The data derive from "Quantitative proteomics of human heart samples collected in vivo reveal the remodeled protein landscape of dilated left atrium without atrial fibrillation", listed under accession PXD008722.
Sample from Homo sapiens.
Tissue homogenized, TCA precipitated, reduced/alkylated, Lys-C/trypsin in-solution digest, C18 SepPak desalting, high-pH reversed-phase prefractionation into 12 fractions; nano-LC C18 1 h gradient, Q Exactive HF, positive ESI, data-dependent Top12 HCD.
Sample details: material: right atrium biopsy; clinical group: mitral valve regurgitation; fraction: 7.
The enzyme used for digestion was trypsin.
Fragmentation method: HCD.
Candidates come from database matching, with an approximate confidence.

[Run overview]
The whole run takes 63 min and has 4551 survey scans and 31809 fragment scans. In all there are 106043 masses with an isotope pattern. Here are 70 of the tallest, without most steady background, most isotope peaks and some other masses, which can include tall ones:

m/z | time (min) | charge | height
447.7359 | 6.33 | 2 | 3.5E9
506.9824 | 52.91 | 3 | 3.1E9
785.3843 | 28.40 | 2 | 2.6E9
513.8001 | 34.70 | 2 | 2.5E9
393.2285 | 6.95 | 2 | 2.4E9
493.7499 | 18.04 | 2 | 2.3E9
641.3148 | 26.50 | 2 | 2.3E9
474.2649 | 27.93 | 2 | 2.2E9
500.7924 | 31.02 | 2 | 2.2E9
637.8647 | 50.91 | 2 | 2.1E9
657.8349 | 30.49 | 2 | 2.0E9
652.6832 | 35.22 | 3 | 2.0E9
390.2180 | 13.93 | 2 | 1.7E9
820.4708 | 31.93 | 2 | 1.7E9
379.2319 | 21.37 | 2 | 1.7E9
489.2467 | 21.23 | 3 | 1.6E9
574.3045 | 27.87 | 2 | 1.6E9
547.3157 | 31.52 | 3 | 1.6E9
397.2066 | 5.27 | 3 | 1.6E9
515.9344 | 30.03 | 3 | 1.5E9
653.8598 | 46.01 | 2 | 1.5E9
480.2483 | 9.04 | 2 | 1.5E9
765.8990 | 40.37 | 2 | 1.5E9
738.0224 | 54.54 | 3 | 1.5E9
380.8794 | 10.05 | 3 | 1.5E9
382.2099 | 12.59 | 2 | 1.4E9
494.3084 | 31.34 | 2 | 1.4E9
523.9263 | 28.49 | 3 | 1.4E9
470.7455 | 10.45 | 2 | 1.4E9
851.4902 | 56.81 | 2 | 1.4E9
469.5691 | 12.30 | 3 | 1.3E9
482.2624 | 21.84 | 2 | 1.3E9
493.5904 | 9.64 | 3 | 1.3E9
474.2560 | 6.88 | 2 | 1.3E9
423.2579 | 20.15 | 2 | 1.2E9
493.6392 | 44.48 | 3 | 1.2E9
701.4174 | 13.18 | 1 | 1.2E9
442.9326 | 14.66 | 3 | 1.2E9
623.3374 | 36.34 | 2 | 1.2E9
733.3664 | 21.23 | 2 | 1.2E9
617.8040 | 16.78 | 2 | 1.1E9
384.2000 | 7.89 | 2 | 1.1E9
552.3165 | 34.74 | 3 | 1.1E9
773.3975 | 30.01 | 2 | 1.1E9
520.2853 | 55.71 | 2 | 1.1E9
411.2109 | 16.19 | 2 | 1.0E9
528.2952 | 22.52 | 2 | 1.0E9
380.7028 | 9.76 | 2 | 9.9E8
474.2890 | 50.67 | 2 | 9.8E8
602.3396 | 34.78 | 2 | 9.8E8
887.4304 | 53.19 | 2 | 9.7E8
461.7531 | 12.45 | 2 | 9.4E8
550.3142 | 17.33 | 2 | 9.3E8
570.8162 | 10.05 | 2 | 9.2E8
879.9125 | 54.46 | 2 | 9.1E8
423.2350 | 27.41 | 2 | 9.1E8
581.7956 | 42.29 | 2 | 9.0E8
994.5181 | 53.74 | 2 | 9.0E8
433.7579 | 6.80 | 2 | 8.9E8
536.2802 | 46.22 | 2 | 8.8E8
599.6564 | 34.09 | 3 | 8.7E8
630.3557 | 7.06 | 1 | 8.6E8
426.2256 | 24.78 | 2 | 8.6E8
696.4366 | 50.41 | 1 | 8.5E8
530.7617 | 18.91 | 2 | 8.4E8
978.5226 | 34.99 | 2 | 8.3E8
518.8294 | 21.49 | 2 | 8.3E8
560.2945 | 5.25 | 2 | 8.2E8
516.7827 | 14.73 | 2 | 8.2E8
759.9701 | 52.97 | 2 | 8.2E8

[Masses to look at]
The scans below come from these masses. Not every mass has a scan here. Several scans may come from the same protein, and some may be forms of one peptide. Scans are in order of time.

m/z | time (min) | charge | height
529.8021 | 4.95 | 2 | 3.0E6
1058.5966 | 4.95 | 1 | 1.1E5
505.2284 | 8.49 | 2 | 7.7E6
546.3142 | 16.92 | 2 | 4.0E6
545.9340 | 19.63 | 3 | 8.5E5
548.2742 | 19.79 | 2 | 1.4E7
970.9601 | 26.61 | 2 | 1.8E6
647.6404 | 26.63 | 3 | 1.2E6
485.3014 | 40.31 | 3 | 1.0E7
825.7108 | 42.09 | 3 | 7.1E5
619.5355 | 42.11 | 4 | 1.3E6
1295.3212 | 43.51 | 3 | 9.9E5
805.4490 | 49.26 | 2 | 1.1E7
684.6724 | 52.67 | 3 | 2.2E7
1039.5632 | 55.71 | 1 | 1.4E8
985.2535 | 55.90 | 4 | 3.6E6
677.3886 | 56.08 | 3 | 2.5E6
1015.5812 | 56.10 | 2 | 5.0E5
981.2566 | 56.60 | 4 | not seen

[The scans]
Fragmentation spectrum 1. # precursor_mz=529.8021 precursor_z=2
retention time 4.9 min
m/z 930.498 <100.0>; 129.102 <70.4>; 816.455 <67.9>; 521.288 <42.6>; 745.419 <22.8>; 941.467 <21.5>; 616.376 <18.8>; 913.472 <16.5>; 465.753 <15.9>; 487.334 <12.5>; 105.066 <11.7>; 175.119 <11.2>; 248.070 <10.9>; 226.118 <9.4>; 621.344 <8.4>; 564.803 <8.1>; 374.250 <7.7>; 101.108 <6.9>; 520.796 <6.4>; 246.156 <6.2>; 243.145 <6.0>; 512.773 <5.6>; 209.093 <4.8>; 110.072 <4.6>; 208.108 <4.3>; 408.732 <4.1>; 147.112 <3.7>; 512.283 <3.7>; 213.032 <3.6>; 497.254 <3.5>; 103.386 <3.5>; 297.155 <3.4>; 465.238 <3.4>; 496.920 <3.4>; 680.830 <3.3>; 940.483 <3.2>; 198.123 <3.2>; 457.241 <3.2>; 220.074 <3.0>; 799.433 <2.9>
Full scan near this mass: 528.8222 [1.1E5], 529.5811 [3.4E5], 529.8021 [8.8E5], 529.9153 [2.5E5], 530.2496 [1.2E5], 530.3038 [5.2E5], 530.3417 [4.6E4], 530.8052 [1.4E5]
Explained peaks: 930.50 (y8), 816.46 (y7), 521.29 (precursor-NH3 2+), 745.42 (y6), 616.38 (y5), 913.47 (y8-NH3), 465.75 (y8 2+), 487.33 (y4), 175.12 (y1), 226.12 (b2-NH3), 374.25 (y3), 101.11 (a1), 520.80 (precursor-H2O 2+), 246.16 (y2), 243.15 (b2), 408.73 (y7 2+), 297.16 (b3-NH3), 457.24 (y8-NH3 2+), 799.43 (y7-NH3)
Candidates:
1) KNAEELKAR, 99%

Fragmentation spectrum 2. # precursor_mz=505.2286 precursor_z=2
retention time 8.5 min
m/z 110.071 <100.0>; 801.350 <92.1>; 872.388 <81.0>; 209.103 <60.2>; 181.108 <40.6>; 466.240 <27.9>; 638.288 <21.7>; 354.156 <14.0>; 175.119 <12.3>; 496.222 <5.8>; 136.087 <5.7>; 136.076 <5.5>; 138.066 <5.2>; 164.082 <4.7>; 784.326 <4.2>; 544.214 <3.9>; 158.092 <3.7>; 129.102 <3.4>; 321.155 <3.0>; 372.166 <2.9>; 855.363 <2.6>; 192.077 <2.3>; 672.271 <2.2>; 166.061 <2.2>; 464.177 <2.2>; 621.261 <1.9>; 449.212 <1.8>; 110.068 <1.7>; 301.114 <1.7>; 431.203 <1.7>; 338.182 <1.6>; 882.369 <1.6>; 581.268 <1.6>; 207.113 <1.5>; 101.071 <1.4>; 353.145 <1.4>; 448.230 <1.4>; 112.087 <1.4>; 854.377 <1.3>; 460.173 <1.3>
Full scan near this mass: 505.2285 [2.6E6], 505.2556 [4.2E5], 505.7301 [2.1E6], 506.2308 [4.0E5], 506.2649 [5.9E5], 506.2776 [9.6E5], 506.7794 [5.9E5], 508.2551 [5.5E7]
Explained peaks: 110.07 (imm(H)), 801.35 (y6), 872.39 (y7), 209.10 (b2), 181.11 (a2), 466.24 (y3), 638.29 (y5), 354.16 (b3-H2O), 175.12 (y1), 496.22 (precursor-H2O 2+), 136.08 (imm(Y)), 784.33 (y6-NH3), 544.21 (b5), 158.09 (y1-NH3), 321.16 (y2-NH3), 372.17 (b3), 855.36 (y7-NH3), 672.27 (b6), 464.18 (internal YGDQ), 621.26 (y5-NH3), 449.21 (y3-NH3), 301.11 (internal GDQ), 338.18 (y2), 581.27 (y4), 101.07 (imm(Q)), 448.23 (y3-H2O), 112.09 (imm(R-NH3)), 854.38 (y7-H2O)
Candidates:
1) HAYGDQYR, 99%

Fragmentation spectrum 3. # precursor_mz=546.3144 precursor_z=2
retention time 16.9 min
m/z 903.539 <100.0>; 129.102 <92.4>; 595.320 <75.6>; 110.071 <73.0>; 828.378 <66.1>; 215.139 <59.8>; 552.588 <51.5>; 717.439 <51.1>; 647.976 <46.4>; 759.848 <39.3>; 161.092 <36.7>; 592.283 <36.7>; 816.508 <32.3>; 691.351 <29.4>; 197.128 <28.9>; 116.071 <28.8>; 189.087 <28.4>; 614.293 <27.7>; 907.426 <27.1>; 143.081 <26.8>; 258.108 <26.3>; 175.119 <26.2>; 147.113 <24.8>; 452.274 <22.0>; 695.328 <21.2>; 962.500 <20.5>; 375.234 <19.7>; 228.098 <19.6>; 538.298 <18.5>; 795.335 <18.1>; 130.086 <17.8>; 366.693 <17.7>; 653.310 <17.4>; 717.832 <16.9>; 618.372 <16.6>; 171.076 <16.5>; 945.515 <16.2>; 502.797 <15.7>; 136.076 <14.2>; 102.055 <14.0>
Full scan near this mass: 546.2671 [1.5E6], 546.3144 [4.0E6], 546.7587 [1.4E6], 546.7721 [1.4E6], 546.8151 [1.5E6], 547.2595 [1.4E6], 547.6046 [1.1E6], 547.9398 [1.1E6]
Explained peaks: 903.54 (y8), 129.10 (y1-H2O), 717.44 (y6), 161.09 (a2), 816.51 (y7), 189.09 (b2), 258.11 (b3-H2O), 147.11 (y1), 452.27 (y8 2+), 130.09 (y1-NH3), 618.37 (y5), 171.08 (b2-H2O), 945.52 (b9), 502.80 (y9 2+)
Candidates:
1) STSVVRPFAK, 99%

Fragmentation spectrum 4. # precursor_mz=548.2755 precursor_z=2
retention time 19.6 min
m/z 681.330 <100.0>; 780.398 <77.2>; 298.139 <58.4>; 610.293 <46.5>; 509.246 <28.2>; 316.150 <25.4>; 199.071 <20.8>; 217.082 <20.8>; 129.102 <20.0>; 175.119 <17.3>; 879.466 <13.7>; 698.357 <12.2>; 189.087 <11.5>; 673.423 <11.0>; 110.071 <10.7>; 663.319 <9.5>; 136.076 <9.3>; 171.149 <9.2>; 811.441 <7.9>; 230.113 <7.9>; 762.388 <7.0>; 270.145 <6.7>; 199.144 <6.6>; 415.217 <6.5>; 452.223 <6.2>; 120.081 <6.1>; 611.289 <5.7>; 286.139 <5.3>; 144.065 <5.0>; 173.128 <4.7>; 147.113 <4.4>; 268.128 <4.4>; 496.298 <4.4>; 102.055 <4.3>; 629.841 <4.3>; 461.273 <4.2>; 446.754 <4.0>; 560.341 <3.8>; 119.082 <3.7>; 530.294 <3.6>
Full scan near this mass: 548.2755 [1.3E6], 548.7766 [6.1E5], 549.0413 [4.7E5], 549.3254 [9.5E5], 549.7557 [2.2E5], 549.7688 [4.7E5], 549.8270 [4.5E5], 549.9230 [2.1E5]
Explained peaks: 681.33 (y7), 780.40 (y8), 298.14 (b3-H2O), 610.29 (y6), 509.25 (y5), 316.15 (b3), 199.07 (b2-H2O), 217.08 (b2), 175.12 (y1), 879.47 (y9), 189.09 (a2), 663.32 (y7-H2O), 136.08 (imm(Y)), 171.15 (internal VV-CO), 230.11 (internal ATG), 762.39 (y8-H2O), 199.14 (internal VV), 415.22 (b4), 452.22 (y4)
Candidates:
1) N[Deamidated]TVVATGGYGR, 98%

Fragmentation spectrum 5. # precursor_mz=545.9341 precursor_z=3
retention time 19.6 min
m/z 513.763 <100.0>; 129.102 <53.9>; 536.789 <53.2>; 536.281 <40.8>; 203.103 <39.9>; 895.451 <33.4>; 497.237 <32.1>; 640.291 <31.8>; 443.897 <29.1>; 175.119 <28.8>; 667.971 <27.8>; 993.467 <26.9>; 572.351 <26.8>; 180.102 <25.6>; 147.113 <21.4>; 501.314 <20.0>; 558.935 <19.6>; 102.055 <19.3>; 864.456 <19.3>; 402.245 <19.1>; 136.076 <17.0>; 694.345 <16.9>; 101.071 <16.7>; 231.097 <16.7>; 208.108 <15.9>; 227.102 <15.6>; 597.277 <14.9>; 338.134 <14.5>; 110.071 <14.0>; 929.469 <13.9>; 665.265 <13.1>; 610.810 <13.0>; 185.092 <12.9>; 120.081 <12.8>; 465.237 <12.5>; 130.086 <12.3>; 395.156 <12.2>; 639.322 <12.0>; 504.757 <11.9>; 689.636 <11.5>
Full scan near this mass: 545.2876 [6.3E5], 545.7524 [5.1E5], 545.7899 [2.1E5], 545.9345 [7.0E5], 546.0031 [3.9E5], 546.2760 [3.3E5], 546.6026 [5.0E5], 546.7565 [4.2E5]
Explained peaks: 129.10 (y1-H2O), 203.10 (a2), 895.45 (y7), 147.11 (y1), 102.06 (imm(E)), 694.35 (y12-H2O 2+), 101.07 (imm(Q)), 231.10 (b2), 610.81 (y10 2+), 120.08 (imm(F)), 130.09 (y1-NH3), 639.32 (y11 2+)
Candidates:
1) TEQGPQ[Deamidated]VDETQFKK, 85%

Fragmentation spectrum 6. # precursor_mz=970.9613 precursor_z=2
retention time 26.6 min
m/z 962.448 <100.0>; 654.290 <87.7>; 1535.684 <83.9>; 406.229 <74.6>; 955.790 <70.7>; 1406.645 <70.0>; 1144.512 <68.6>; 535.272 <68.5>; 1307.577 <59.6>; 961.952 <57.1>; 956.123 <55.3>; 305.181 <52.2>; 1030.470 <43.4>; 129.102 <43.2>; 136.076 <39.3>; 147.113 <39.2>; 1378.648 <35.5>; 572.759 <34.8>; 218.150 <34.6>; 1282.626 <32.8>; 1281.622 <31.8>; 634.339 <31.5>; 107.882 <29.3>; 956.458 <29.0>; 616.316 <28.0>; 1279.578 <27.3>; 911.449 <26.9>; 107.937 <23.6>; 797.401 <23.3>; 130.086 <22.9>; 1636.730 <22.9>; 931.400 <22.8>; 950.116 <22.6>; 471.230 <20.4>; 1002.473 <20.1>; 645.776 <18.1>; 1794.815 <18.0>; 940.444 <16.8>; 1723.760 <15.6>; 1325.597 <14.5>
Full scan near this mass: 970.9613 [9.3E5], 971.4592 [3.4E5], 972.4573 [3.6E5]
Explained peaks: 962.45 (precursor-NH3 2+), 654.29 (b10 2+), 1535.68 (b12), 406.23 (y4), 1406.65 (b11), 1144.51 (b9), 535.27 (y5), 1307.58 (b10), 961.95 (precursor-H2O 2+), 305.18 (y3), 1030.47 (b8), 129.10 (y1-H2O), 136.08 (imm(Y)), 147.11 (y1), 1378.65 (a11), 572.76 (b9 2+), 218.15 (y2), 634.34 (y6), 1279.58 (a10), 911.45 (y8), 797.40 (y7), 130.09 (y1-NH3), 1636.73 (b13), 931.40 (b7), 471.23 (b4), 1002.47 (a8), 645.78 (b10-NH3 2+), 1794.82 (b15), 1723.76 (b14), 1325.60 (y11-NH3)
Candidates:
1) NRAEQW[Dioxidation]NVNYVETSAK, 85%

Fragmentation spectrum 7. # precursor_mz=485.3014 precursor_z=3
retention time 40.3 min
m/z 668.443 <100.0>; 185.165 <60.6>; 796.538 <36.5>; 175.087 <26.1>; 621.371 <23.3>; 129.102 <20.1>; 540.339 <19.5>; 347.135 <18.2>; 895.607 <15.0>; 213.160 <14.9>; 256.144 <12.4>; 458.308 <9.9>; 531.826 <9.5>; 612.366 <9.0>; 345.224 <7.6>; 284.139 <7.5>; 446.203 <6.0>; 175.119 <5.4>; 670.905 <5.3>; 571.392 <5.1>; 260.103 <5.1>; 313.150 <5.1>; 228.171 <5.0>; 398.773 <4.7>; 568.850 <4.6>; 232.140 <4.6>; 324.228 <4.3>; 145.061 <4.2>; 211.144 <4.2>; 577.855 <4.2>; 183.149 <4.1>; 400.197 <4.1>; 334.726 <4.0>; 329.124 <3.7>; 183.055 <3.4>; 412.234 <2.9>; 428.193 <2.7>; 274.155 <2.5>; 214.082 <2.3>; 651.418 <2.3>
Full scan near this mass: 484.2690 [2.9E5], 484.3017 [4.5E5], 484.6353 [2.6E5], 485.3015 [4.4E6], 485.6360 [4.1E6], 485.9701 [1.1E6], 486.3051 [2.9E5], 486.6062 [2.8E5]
Explained peaks: 668.44 (y6), 185.17 (a2), 796.54 (y7), 621.37 (y11 2+), 347.14 (internal SGW[Oxidation]), 895.61 (y8), 213.16 (b2), 458.31 (y4), 612.37 (y11-H2O 2+), 345.22 (y3), 446.20 (internal VSGW[Oxidation]), 175.12 (y1), 670.91 (y12 2+), 571.39 (y5), 260.10 (internal GW[Oxidation]), 228.17 (internal VK), 398.77 (y7 2+), 232.14 (y2), 324.23 (internal PII), 145.06 (internal SG), 211.14 (internal PI), 577.86 (y10 2+), 183.15 (internal PI-CO), 334.73 (y6 2+), 329.12 (internal SGW[Oxidation]-H2O), 651.42 (y6-NH3)
Candidates:
1) LVSGW[Oxidation]VKPIIIGR, 75%

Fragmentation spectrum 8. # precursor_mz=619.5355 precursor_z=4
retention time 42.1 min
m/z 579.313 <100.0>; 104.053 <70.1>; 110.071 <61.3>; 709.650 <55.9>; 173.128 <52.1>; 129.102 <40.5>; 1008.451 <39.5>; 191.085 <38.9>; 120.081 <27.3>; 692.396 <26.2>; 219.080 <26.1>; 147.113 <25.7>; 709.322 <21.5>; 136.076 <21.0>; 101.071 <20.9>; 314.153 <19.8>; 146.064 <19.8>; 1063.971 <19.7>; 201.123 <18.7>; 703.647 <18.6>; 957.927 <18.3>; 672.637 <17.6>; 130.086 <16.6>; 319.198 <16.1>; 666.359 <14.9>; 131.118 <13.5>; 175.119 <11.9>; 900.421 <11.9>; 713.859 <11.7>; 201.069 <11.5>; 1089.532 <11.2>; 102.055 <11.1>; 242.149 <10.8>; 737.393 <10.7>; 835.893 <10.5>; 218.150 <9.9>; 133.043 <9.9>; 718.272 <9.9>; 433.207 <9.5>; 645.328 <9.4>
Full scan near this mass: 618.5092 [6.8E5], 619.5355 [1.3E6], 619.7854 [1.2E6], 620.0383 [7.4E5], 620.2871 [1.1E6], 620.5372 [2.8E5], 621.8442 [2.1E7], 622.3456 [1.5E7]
Explained peaks: 579.31 (y5), 104.05 (imm(M)), 110.07 (imm(H)), 129.10 (y1-H2O), 1008.45 (y17 2+), 191.09 (a2), 692.40 (y6), 219.08 (b2), 147.11 (y1), 136.08 (imm(Y)), 101.07 (imm(Q)), 314.15 (b3-H2O), 1063.97 (y18-NH3 2+), 201.12 (y2-NH3), 957.93 (y16 2+), 672.64 (y17 3+), 130.09 (y1-NH3), 319.20 (y3), 900.42 (y15 2+), 713.86 (y12 2+), 201.07 (b2-H2O), 1089.53 (y9), 102.06 (imm(E)), 242.15 (internal LQ), 835.89 (y14 2+), 218.15 (y2), 433.21 (internal PYTA), 645.33 (y11 2+)
Candidates:
1) MSLQTDEDEHSIEMHLPYTAK, 99%

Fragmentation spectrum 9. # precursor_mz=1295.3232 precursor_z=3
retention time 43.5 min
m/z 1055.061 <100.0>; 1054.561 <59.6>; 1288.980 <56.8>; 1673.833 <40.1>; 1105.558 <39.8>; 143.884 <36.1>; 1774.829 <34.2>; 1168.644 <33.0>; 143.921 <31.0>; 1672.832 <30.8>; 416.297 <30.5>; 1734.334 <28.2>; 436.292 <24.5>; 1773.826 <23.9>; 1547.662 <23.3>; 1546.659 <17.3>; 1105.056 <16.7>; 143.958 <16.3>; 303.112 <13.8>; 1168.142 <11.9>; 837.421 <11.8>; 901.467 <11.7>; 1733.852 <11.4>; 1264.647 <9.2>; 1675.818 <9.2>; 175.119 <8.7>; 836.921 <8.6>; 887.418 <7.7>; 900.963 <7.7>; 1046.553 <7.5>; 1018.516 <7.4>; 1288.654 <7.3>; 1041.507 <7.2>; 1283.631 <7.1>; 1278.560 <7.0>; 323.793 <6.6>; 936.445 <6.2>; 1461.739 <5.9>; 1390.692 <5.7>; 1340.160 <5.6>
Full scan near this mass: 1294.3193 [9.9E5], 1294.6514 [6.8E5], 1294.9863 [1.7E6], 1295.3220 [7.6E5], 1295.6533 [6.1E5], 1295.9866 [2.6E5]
Explained peaks: 1055.06 (y19 2+ isotope), 1054.56 (y19 2+), 1673.83 (y15 isotope), 1105.56 (b20 2+ isotope), 1774.83 (b16 isotope), 1168.64 (y21 2+ isotope), 1672.83 (y15), 416.30 (y3), 436.29 (internal PPIK), 1773.83 (b16), 1547.66 (b14 isotope), 1546.66 (b14), 1105.06 (b20 2+), 303.11 (b3), 1168.14 (y21 2+), 837.42 (y15 2+ isotope), 901.47 (y16 2+ isotope), 1675.82 (b31 2+), 175.12 (y1), 836.92 (y15 2+), 887.42 (b16 2+), 900.96 (y16 2+), 1461.74 (y13), 1390.69 (y12)
Candidates:
1) AC[Carbamidomethyl]ALSIEESC[Carbamidomethyl]RPGDKVPPIKPNAGEESVMNLDKLR via the M+3 peak, 90%

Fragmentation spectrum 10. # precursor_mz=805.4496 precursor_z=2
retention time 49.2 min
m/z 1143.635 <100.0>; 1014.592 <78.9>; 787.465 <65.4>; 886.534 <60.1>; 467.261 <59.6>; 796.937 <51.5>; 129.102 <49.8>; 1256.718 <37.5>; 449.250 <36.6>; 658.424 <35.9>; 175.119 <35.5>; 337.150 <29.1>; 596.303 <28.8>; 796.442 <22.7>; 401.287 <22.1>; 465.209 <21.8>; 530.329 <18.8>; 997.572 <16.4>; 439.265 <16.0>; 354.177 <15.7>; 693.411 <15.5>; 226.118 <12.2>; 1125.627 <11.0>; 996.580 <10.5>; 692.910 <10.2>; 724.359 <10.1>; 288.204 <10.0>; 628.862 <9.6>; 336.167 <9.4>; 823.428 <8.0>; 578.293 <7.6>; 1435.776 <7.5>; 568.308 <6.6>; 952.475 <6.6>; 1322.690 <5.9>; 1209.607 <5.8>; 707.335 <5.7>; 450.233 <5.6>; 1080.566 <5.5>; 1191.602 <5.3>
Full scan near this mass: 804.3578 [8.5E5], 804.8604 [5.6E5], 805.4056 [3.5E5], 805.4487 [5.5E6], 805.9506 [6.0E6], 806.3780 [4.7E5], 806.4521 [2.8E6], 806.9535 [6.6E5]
Explained peaks: 1143.64 (y9), 1014.59 (y8), 787.47 (y6), 886.53 (y7), 467.26 (b4), 796.94 (precursor-NH3 2+), 1256.72 (y10), 449.25 (b4-H2O), 658.42 (y5), 175.12 (y1), 337.15 (b3-NH3), 596.30 (b5), 796.44 (precursor-H2O 2+), 401.29 (y3), 530.33 (y4), 997.57 (y8-NH3), 439.27 (a4), 354.18 (b3), 693.41 (y11 2+ isotope), 1125.63 (y9-H2O), 996.58 (y8-H2O), 692.91 (y11 2+), 724.36 (b6), 288.20 (y2), 628.86 (y10 2+), 336.17 (b3-H2O), 823.43 (b7), 578.29 (b5-H2O), 1435.78 (b12), 568.31 (a5), 952.48 (b8), 1322.69 (b11), 1209.61 (b10), 707.34 (b6-NH3), 450.23 (b4-NH3), 1080.57 (b9), 1191.60 (b10-H2O)
Candidates:
1) [Gln->pyro-Glu]-QNKLEQVEKELLR, 99%

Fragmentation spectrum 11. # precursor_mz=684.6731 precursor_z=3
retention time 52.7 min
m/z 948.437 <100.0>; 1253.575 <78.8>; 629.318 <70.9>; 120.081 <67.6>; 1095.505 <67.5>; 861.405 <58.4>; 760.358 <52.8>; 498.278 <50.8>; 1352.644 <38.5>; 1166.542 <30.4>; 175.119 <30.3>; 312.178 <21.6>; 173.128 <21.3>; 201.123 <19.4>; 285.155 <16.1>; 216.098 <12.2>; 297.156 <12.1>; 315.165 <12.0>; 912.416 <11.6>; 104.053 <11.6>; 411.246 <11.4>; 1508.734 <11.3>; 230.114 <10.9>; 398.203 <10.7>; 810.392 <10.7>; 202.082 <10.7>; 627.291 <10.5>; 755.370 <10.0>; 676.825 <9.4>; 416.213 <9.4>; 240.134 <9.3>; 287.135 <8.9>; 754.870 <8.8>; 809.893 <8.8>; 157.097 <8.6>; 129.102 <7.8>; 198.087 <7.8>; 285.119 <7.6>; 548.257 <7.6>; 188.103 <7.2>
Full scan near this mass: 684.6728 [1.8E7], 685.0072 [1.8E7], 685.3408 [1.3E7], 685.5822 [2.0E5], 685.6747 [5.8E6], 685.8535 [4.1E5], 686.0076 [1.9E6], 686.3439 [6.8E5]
Explained peaks: 948.44 (y8), 1253.58 (y11), 629.32 (y5), 120.08 (imm(F)), 1095.51 (y9), 861.41 (y7), 760.36 (y6), 498.28 (y4), 1352.64 (y12), 1166.54 (y10), 175.12 (y1), 312.18 (y2), 173.13 (a2), 201.12 (b2), 285.16 (internal QGV), 216.10 (internal NT), 297.16 (b3-H2O), 315.17 (b3), 104.05 (imm(M)), 411.25 (y3), 1508.73 (y14), 230.11 (internal TQ), 398.20 (b4-H2O), 810.39 (y15-NH3 2+), 202.08 (internal SN), 627.29 (y11 2+), 755.37 (y14 2+ isotope), 676.83 (y12 2+), 416.21 (b4), 287.14 (internal TQG), 754.87 (y14 2+), 809.89 (y15-H2O 2+), 157.10 (internal GV), 129.10 (internal GV-CO), 198.09 (internal NT-H2O), 548.26 (y9 2+), 188.10 (internal NT-CO)
Candidates:
1) LSNTQGVVSAFSTMMSVHR, 99%

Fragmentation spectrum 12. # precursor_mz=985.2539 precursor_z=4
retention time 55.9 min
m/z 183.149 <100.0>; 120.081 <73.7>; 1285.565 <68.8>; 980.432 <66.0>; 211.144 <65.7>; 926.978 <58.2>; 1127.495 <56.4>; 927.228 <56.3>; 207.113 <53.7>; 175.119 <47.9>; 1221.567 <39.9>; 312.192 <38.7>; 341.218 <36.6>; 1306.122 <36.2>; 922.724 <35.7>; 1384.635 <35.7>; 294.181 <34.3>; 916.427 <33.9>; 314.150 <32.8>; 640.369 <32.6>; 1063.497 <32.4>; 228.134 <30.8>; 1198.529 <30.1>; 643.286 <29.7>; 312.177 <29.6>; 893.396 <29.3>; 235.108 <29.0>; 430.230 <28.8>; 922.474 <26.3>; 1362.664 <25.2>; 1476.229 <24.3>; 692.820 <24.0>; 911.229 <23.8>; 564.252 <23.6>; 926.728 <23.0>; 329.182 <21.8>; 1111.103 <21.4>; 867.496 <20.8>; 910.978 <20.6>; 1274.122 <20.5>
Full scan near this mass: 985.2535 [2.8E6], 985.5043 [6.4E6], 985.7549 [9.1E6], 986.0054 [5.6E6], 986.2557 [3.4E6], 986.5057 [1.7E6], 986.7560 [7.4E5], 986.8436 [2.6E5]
Explained peaks: 183.15 (internal PL-CO), 120.08 (imm(F)), 1285.57 (y11), 980.43 (y8), 211.14 (internal PL), 926.98 (y34 4+ isotope), 1127.50 (y9), 927.23 (y34 4+ 2nd isotope), 207.11 (a2), 175.12 (y1), 1221.57 (y11-CH4SO), 312.19 (internal PLT), 341.22 (internal NLI), 1306.12 (y24 2+), 1384.64 (y12), 294.18 (internal PLT-H2O), 916.43 (y8-CH4SO), 314.15 (b3-H2O), 640.37 (internal PLTTNL), 1063.50 (y9-CH4SO), 228.13 (internal NL), 1198.53 (y10), 643.29 (y11 2+), 312.18 (y2), 893.40 (y7), 235.11 (b2), 430.23 (internal LTTN), 1362.66 (y25 2+), 1476.23 (y27 2+), 692.82 (y12 2+), 564.25 (y9 2+), 926.73 (y34 4+), 329.18 (internal TNL), 1274.12 (y24-CH4SO 2+)
Candidates:
1) FSPLTTNLINLLAENGRLSNTQGVVSAFSTM[Oxidation]M[Oxidation]SVHR, 90%

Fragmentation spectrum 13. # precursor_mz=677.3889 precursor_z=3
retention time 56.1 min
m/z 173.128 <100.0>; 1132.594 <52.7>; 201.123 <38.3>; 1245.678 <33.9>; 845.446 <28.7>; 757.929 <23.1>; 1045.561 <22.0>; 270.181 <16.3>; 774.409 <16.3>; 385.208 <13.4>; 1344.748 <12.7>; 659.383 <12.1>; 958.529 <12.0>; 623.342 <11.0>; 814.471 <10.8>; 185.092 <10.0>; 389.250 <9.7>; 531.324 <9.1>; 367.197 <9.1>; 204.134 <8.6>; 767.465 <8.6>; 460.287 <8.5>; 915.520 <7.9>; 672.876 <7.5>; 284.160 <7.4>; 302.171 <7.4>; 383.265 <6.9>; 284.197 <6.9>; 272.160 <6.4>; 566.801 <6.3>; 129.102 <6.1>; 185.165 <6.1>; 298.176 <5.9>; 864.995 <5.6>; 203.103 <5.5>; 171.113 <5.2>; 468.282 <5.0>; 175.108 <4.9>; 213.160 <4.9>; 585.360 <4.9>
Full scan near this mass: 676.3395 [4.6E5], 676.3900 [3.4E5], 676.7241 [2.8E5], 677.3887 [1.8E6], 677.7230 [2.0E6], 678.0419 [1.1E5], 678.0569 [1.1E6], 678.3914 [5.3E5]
Explained peaks: 173.13 (a2), 1132.59 (y12), 201.12 (b2), 1245.68 (y13), 845.45 (y9), 757.93 (y16 2+), 1045.56 (y11), 270.18 (internal GLV), 774.41 (y8), 385.21 (b4-H2O), 1344.75 (y14), 659.38 (y7), 958.53 (y10), 623.34 (y13 2+), 814.47 (y17 2+), 185.09 (internal TT-H2O), 389.25 (y4), 531.32 (y6), 204.13 (y2), 767.47 (b8-H2O), 460.29 (y5), 915.52 (y19 2+), 672.88 (y14 2+), 284.16 (b3-H2O), 302.17 (b3), 383.27 (internal LGLV), 284.20 (internal LGL), 272.16 (internal TLG), 566.80 (y12 2+), 129.10 (y1-H2O), 185.17 (internal LV-CO), 865.00 (y18 2+), 203.10 (internal TT), 171.11 (internal LG), 175.11 (internal TT-CO), 213.16 (internal LV)
Candidates:
1) SLTTLGLVISSLADQAAGKGK, 99%

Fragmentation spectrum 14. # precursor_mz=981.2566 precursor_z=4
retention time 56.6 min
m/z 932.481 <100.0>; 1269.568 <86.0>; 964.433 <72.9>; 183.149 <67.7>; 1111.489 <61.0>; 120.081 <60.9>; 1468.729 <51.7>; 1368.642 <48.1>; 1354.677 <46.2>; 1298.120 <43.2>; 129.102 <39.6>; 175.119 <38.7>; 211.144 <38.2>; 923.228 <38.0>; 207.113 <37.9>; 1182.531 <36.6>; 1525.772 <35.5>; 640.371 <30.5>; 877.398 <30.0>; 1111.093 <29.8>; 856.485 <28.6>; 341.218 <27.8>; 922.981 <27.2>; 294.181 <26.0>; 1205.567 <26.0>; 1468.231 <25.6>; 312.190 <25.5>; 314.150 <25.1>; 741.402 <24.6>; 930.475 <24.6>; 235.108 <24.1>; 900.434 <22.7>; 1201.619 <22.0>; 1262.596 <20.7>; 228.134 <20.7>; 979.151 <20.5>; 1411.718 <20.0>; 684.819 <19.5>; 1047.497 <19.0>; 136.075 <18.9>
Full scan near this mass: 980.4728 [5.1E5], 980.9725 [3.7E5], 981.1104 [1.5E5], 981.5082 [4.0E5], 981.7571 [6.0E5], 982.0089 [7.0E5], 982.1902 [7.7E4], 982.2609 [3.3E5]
Relative to scan 12, the neutral mass is about 15.99 Da lighter. Shared peaks include that scan's b2 and y1. Moved by the same mass: that scan's y7 to 877.40, y8 to 964.43, y9 to 1111.49, y10 to 1182.53, y11 to 1269.57.
Explained peaks: 1269.57 (y11), 964.43 (y8), 183.15 (internal PL-CO), 1111.49 (y9), 120.08 (imm(F)), 1468.73 (y27 2+ isotope), 1368.64 (y12), 1354.68 (y25 2+), 1298.12 (y24 2+), 175.12 (y1), 211.14 (internal PL), 207.11 (a2), 1182.53 (y10), 877.40 (y7), 341.22 (internal NLI), 294.18 (internal PLT-H2O), 1205.57 (y11-CH4SO), 1468.23 (y27 2+), 312.19 (internal PLT), 314.15 (b3-H2O), 235.11 (b2), 900.43 (y8-CH4SO), 1262.60 (y23 2+), 228.13 (internal NL), 979.15 (y27 3+), 684.82 (y12 2+), 1047.50 (y9-CH4SO)
Candidates:
1) FSPLTTNLINLLAENGRLSNTQGVVSAFSTMM[Oxidation]SVHR, 55%
2) FSPLTTNLINLLAENGRLSNTQGVVSAFSTM[Oxidation]MSVHR, 35%
Same sequence; the site is what is uncertain.

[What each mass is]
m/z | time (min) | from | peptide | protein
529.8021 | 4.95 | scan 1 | KNAEELKAR | APOA4
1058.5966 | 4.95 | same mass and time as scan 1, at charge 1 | KNAEELKAR | APOA4
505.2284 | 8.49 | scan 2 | HAYGDQYR | IDH1
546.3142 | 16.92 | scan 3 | STSVVRPFAK | ATP5PO
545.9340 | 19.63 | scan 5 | TEQGPQ[Deamidated]VDETQFKK | ALDH2
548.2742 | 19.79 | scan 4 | N[Deamidated]TVVATGGYGR | SDHA
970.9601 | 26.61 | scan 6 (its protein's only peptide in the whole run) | NRAEQW[Dioxidation]NVNYVETSAK | RALA (rests on one peptide)
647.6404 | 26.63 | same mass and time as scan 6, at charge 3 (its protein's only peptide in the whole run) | NRAEQW[Dioxidation]NVNYVETSAK | RALA (rests on one peptide)
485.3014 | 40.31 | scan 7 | LVSGW[Oxidation]VKPIIIGR (uncertain) | IDH1, if the peptide is right
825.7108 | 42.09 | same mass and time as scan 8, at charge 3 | MSLQTDEDEHSIEMHLPYTAK | MEMO1
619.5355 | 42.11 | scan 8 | MSLQTDEDEHSIEMHLPYTAK | MEMO1
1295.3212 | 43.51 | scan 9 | AC[Carbamidomethyl]ALSIEESC[Carbamidomethyl]RPGDKVPPIKPNAGEESVMNLDKLR via the M+3 peak | SDHA
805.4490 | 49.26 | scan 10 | [Gln->pyro-Glu]-QNKLEQVEKELLR | ATP5PO
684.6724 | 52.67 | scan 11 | LSNTQGVVSAFSTMMSVHR | ATP5PO
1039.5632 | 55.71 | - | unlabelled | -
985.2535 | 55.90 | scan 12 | FSPLTTNLINLLAENGRLSNTQGVVSAFSTM[Oxidation]M[Oxidation]SVHR | ATP5PO
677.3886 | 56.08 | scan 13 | SLTTLGLVISSLADQAAGKGK | KIF13A
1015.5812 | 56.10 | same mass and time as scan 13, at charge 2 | SLTTLGLVISSLADQAAGKGK | KIF13A
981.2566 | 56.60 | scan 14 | FSPLTTNLINLLAENGRLSNTQGVVSAFSTMM[Oxidation]SVHR (site uncertain) | ATP5PO

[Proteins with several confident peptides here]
- Scans 3, 10, 11, 12 and 14: 4 peptides of ATP synthase peripheral stalk subunit OSCP, mitochondrial (ATP5PO, P48047). These scans cover residues 17-26, 52-64 and 101-136 of its 213 residues.
- Scans 4 and 9: 2 peptides of Succinate dehydrogenase [ubiquinone] flavoprotein subunit, mitochondrial (SDHA, P31040). These scans cover residues 251-261 and 466-500 of its 664 residues.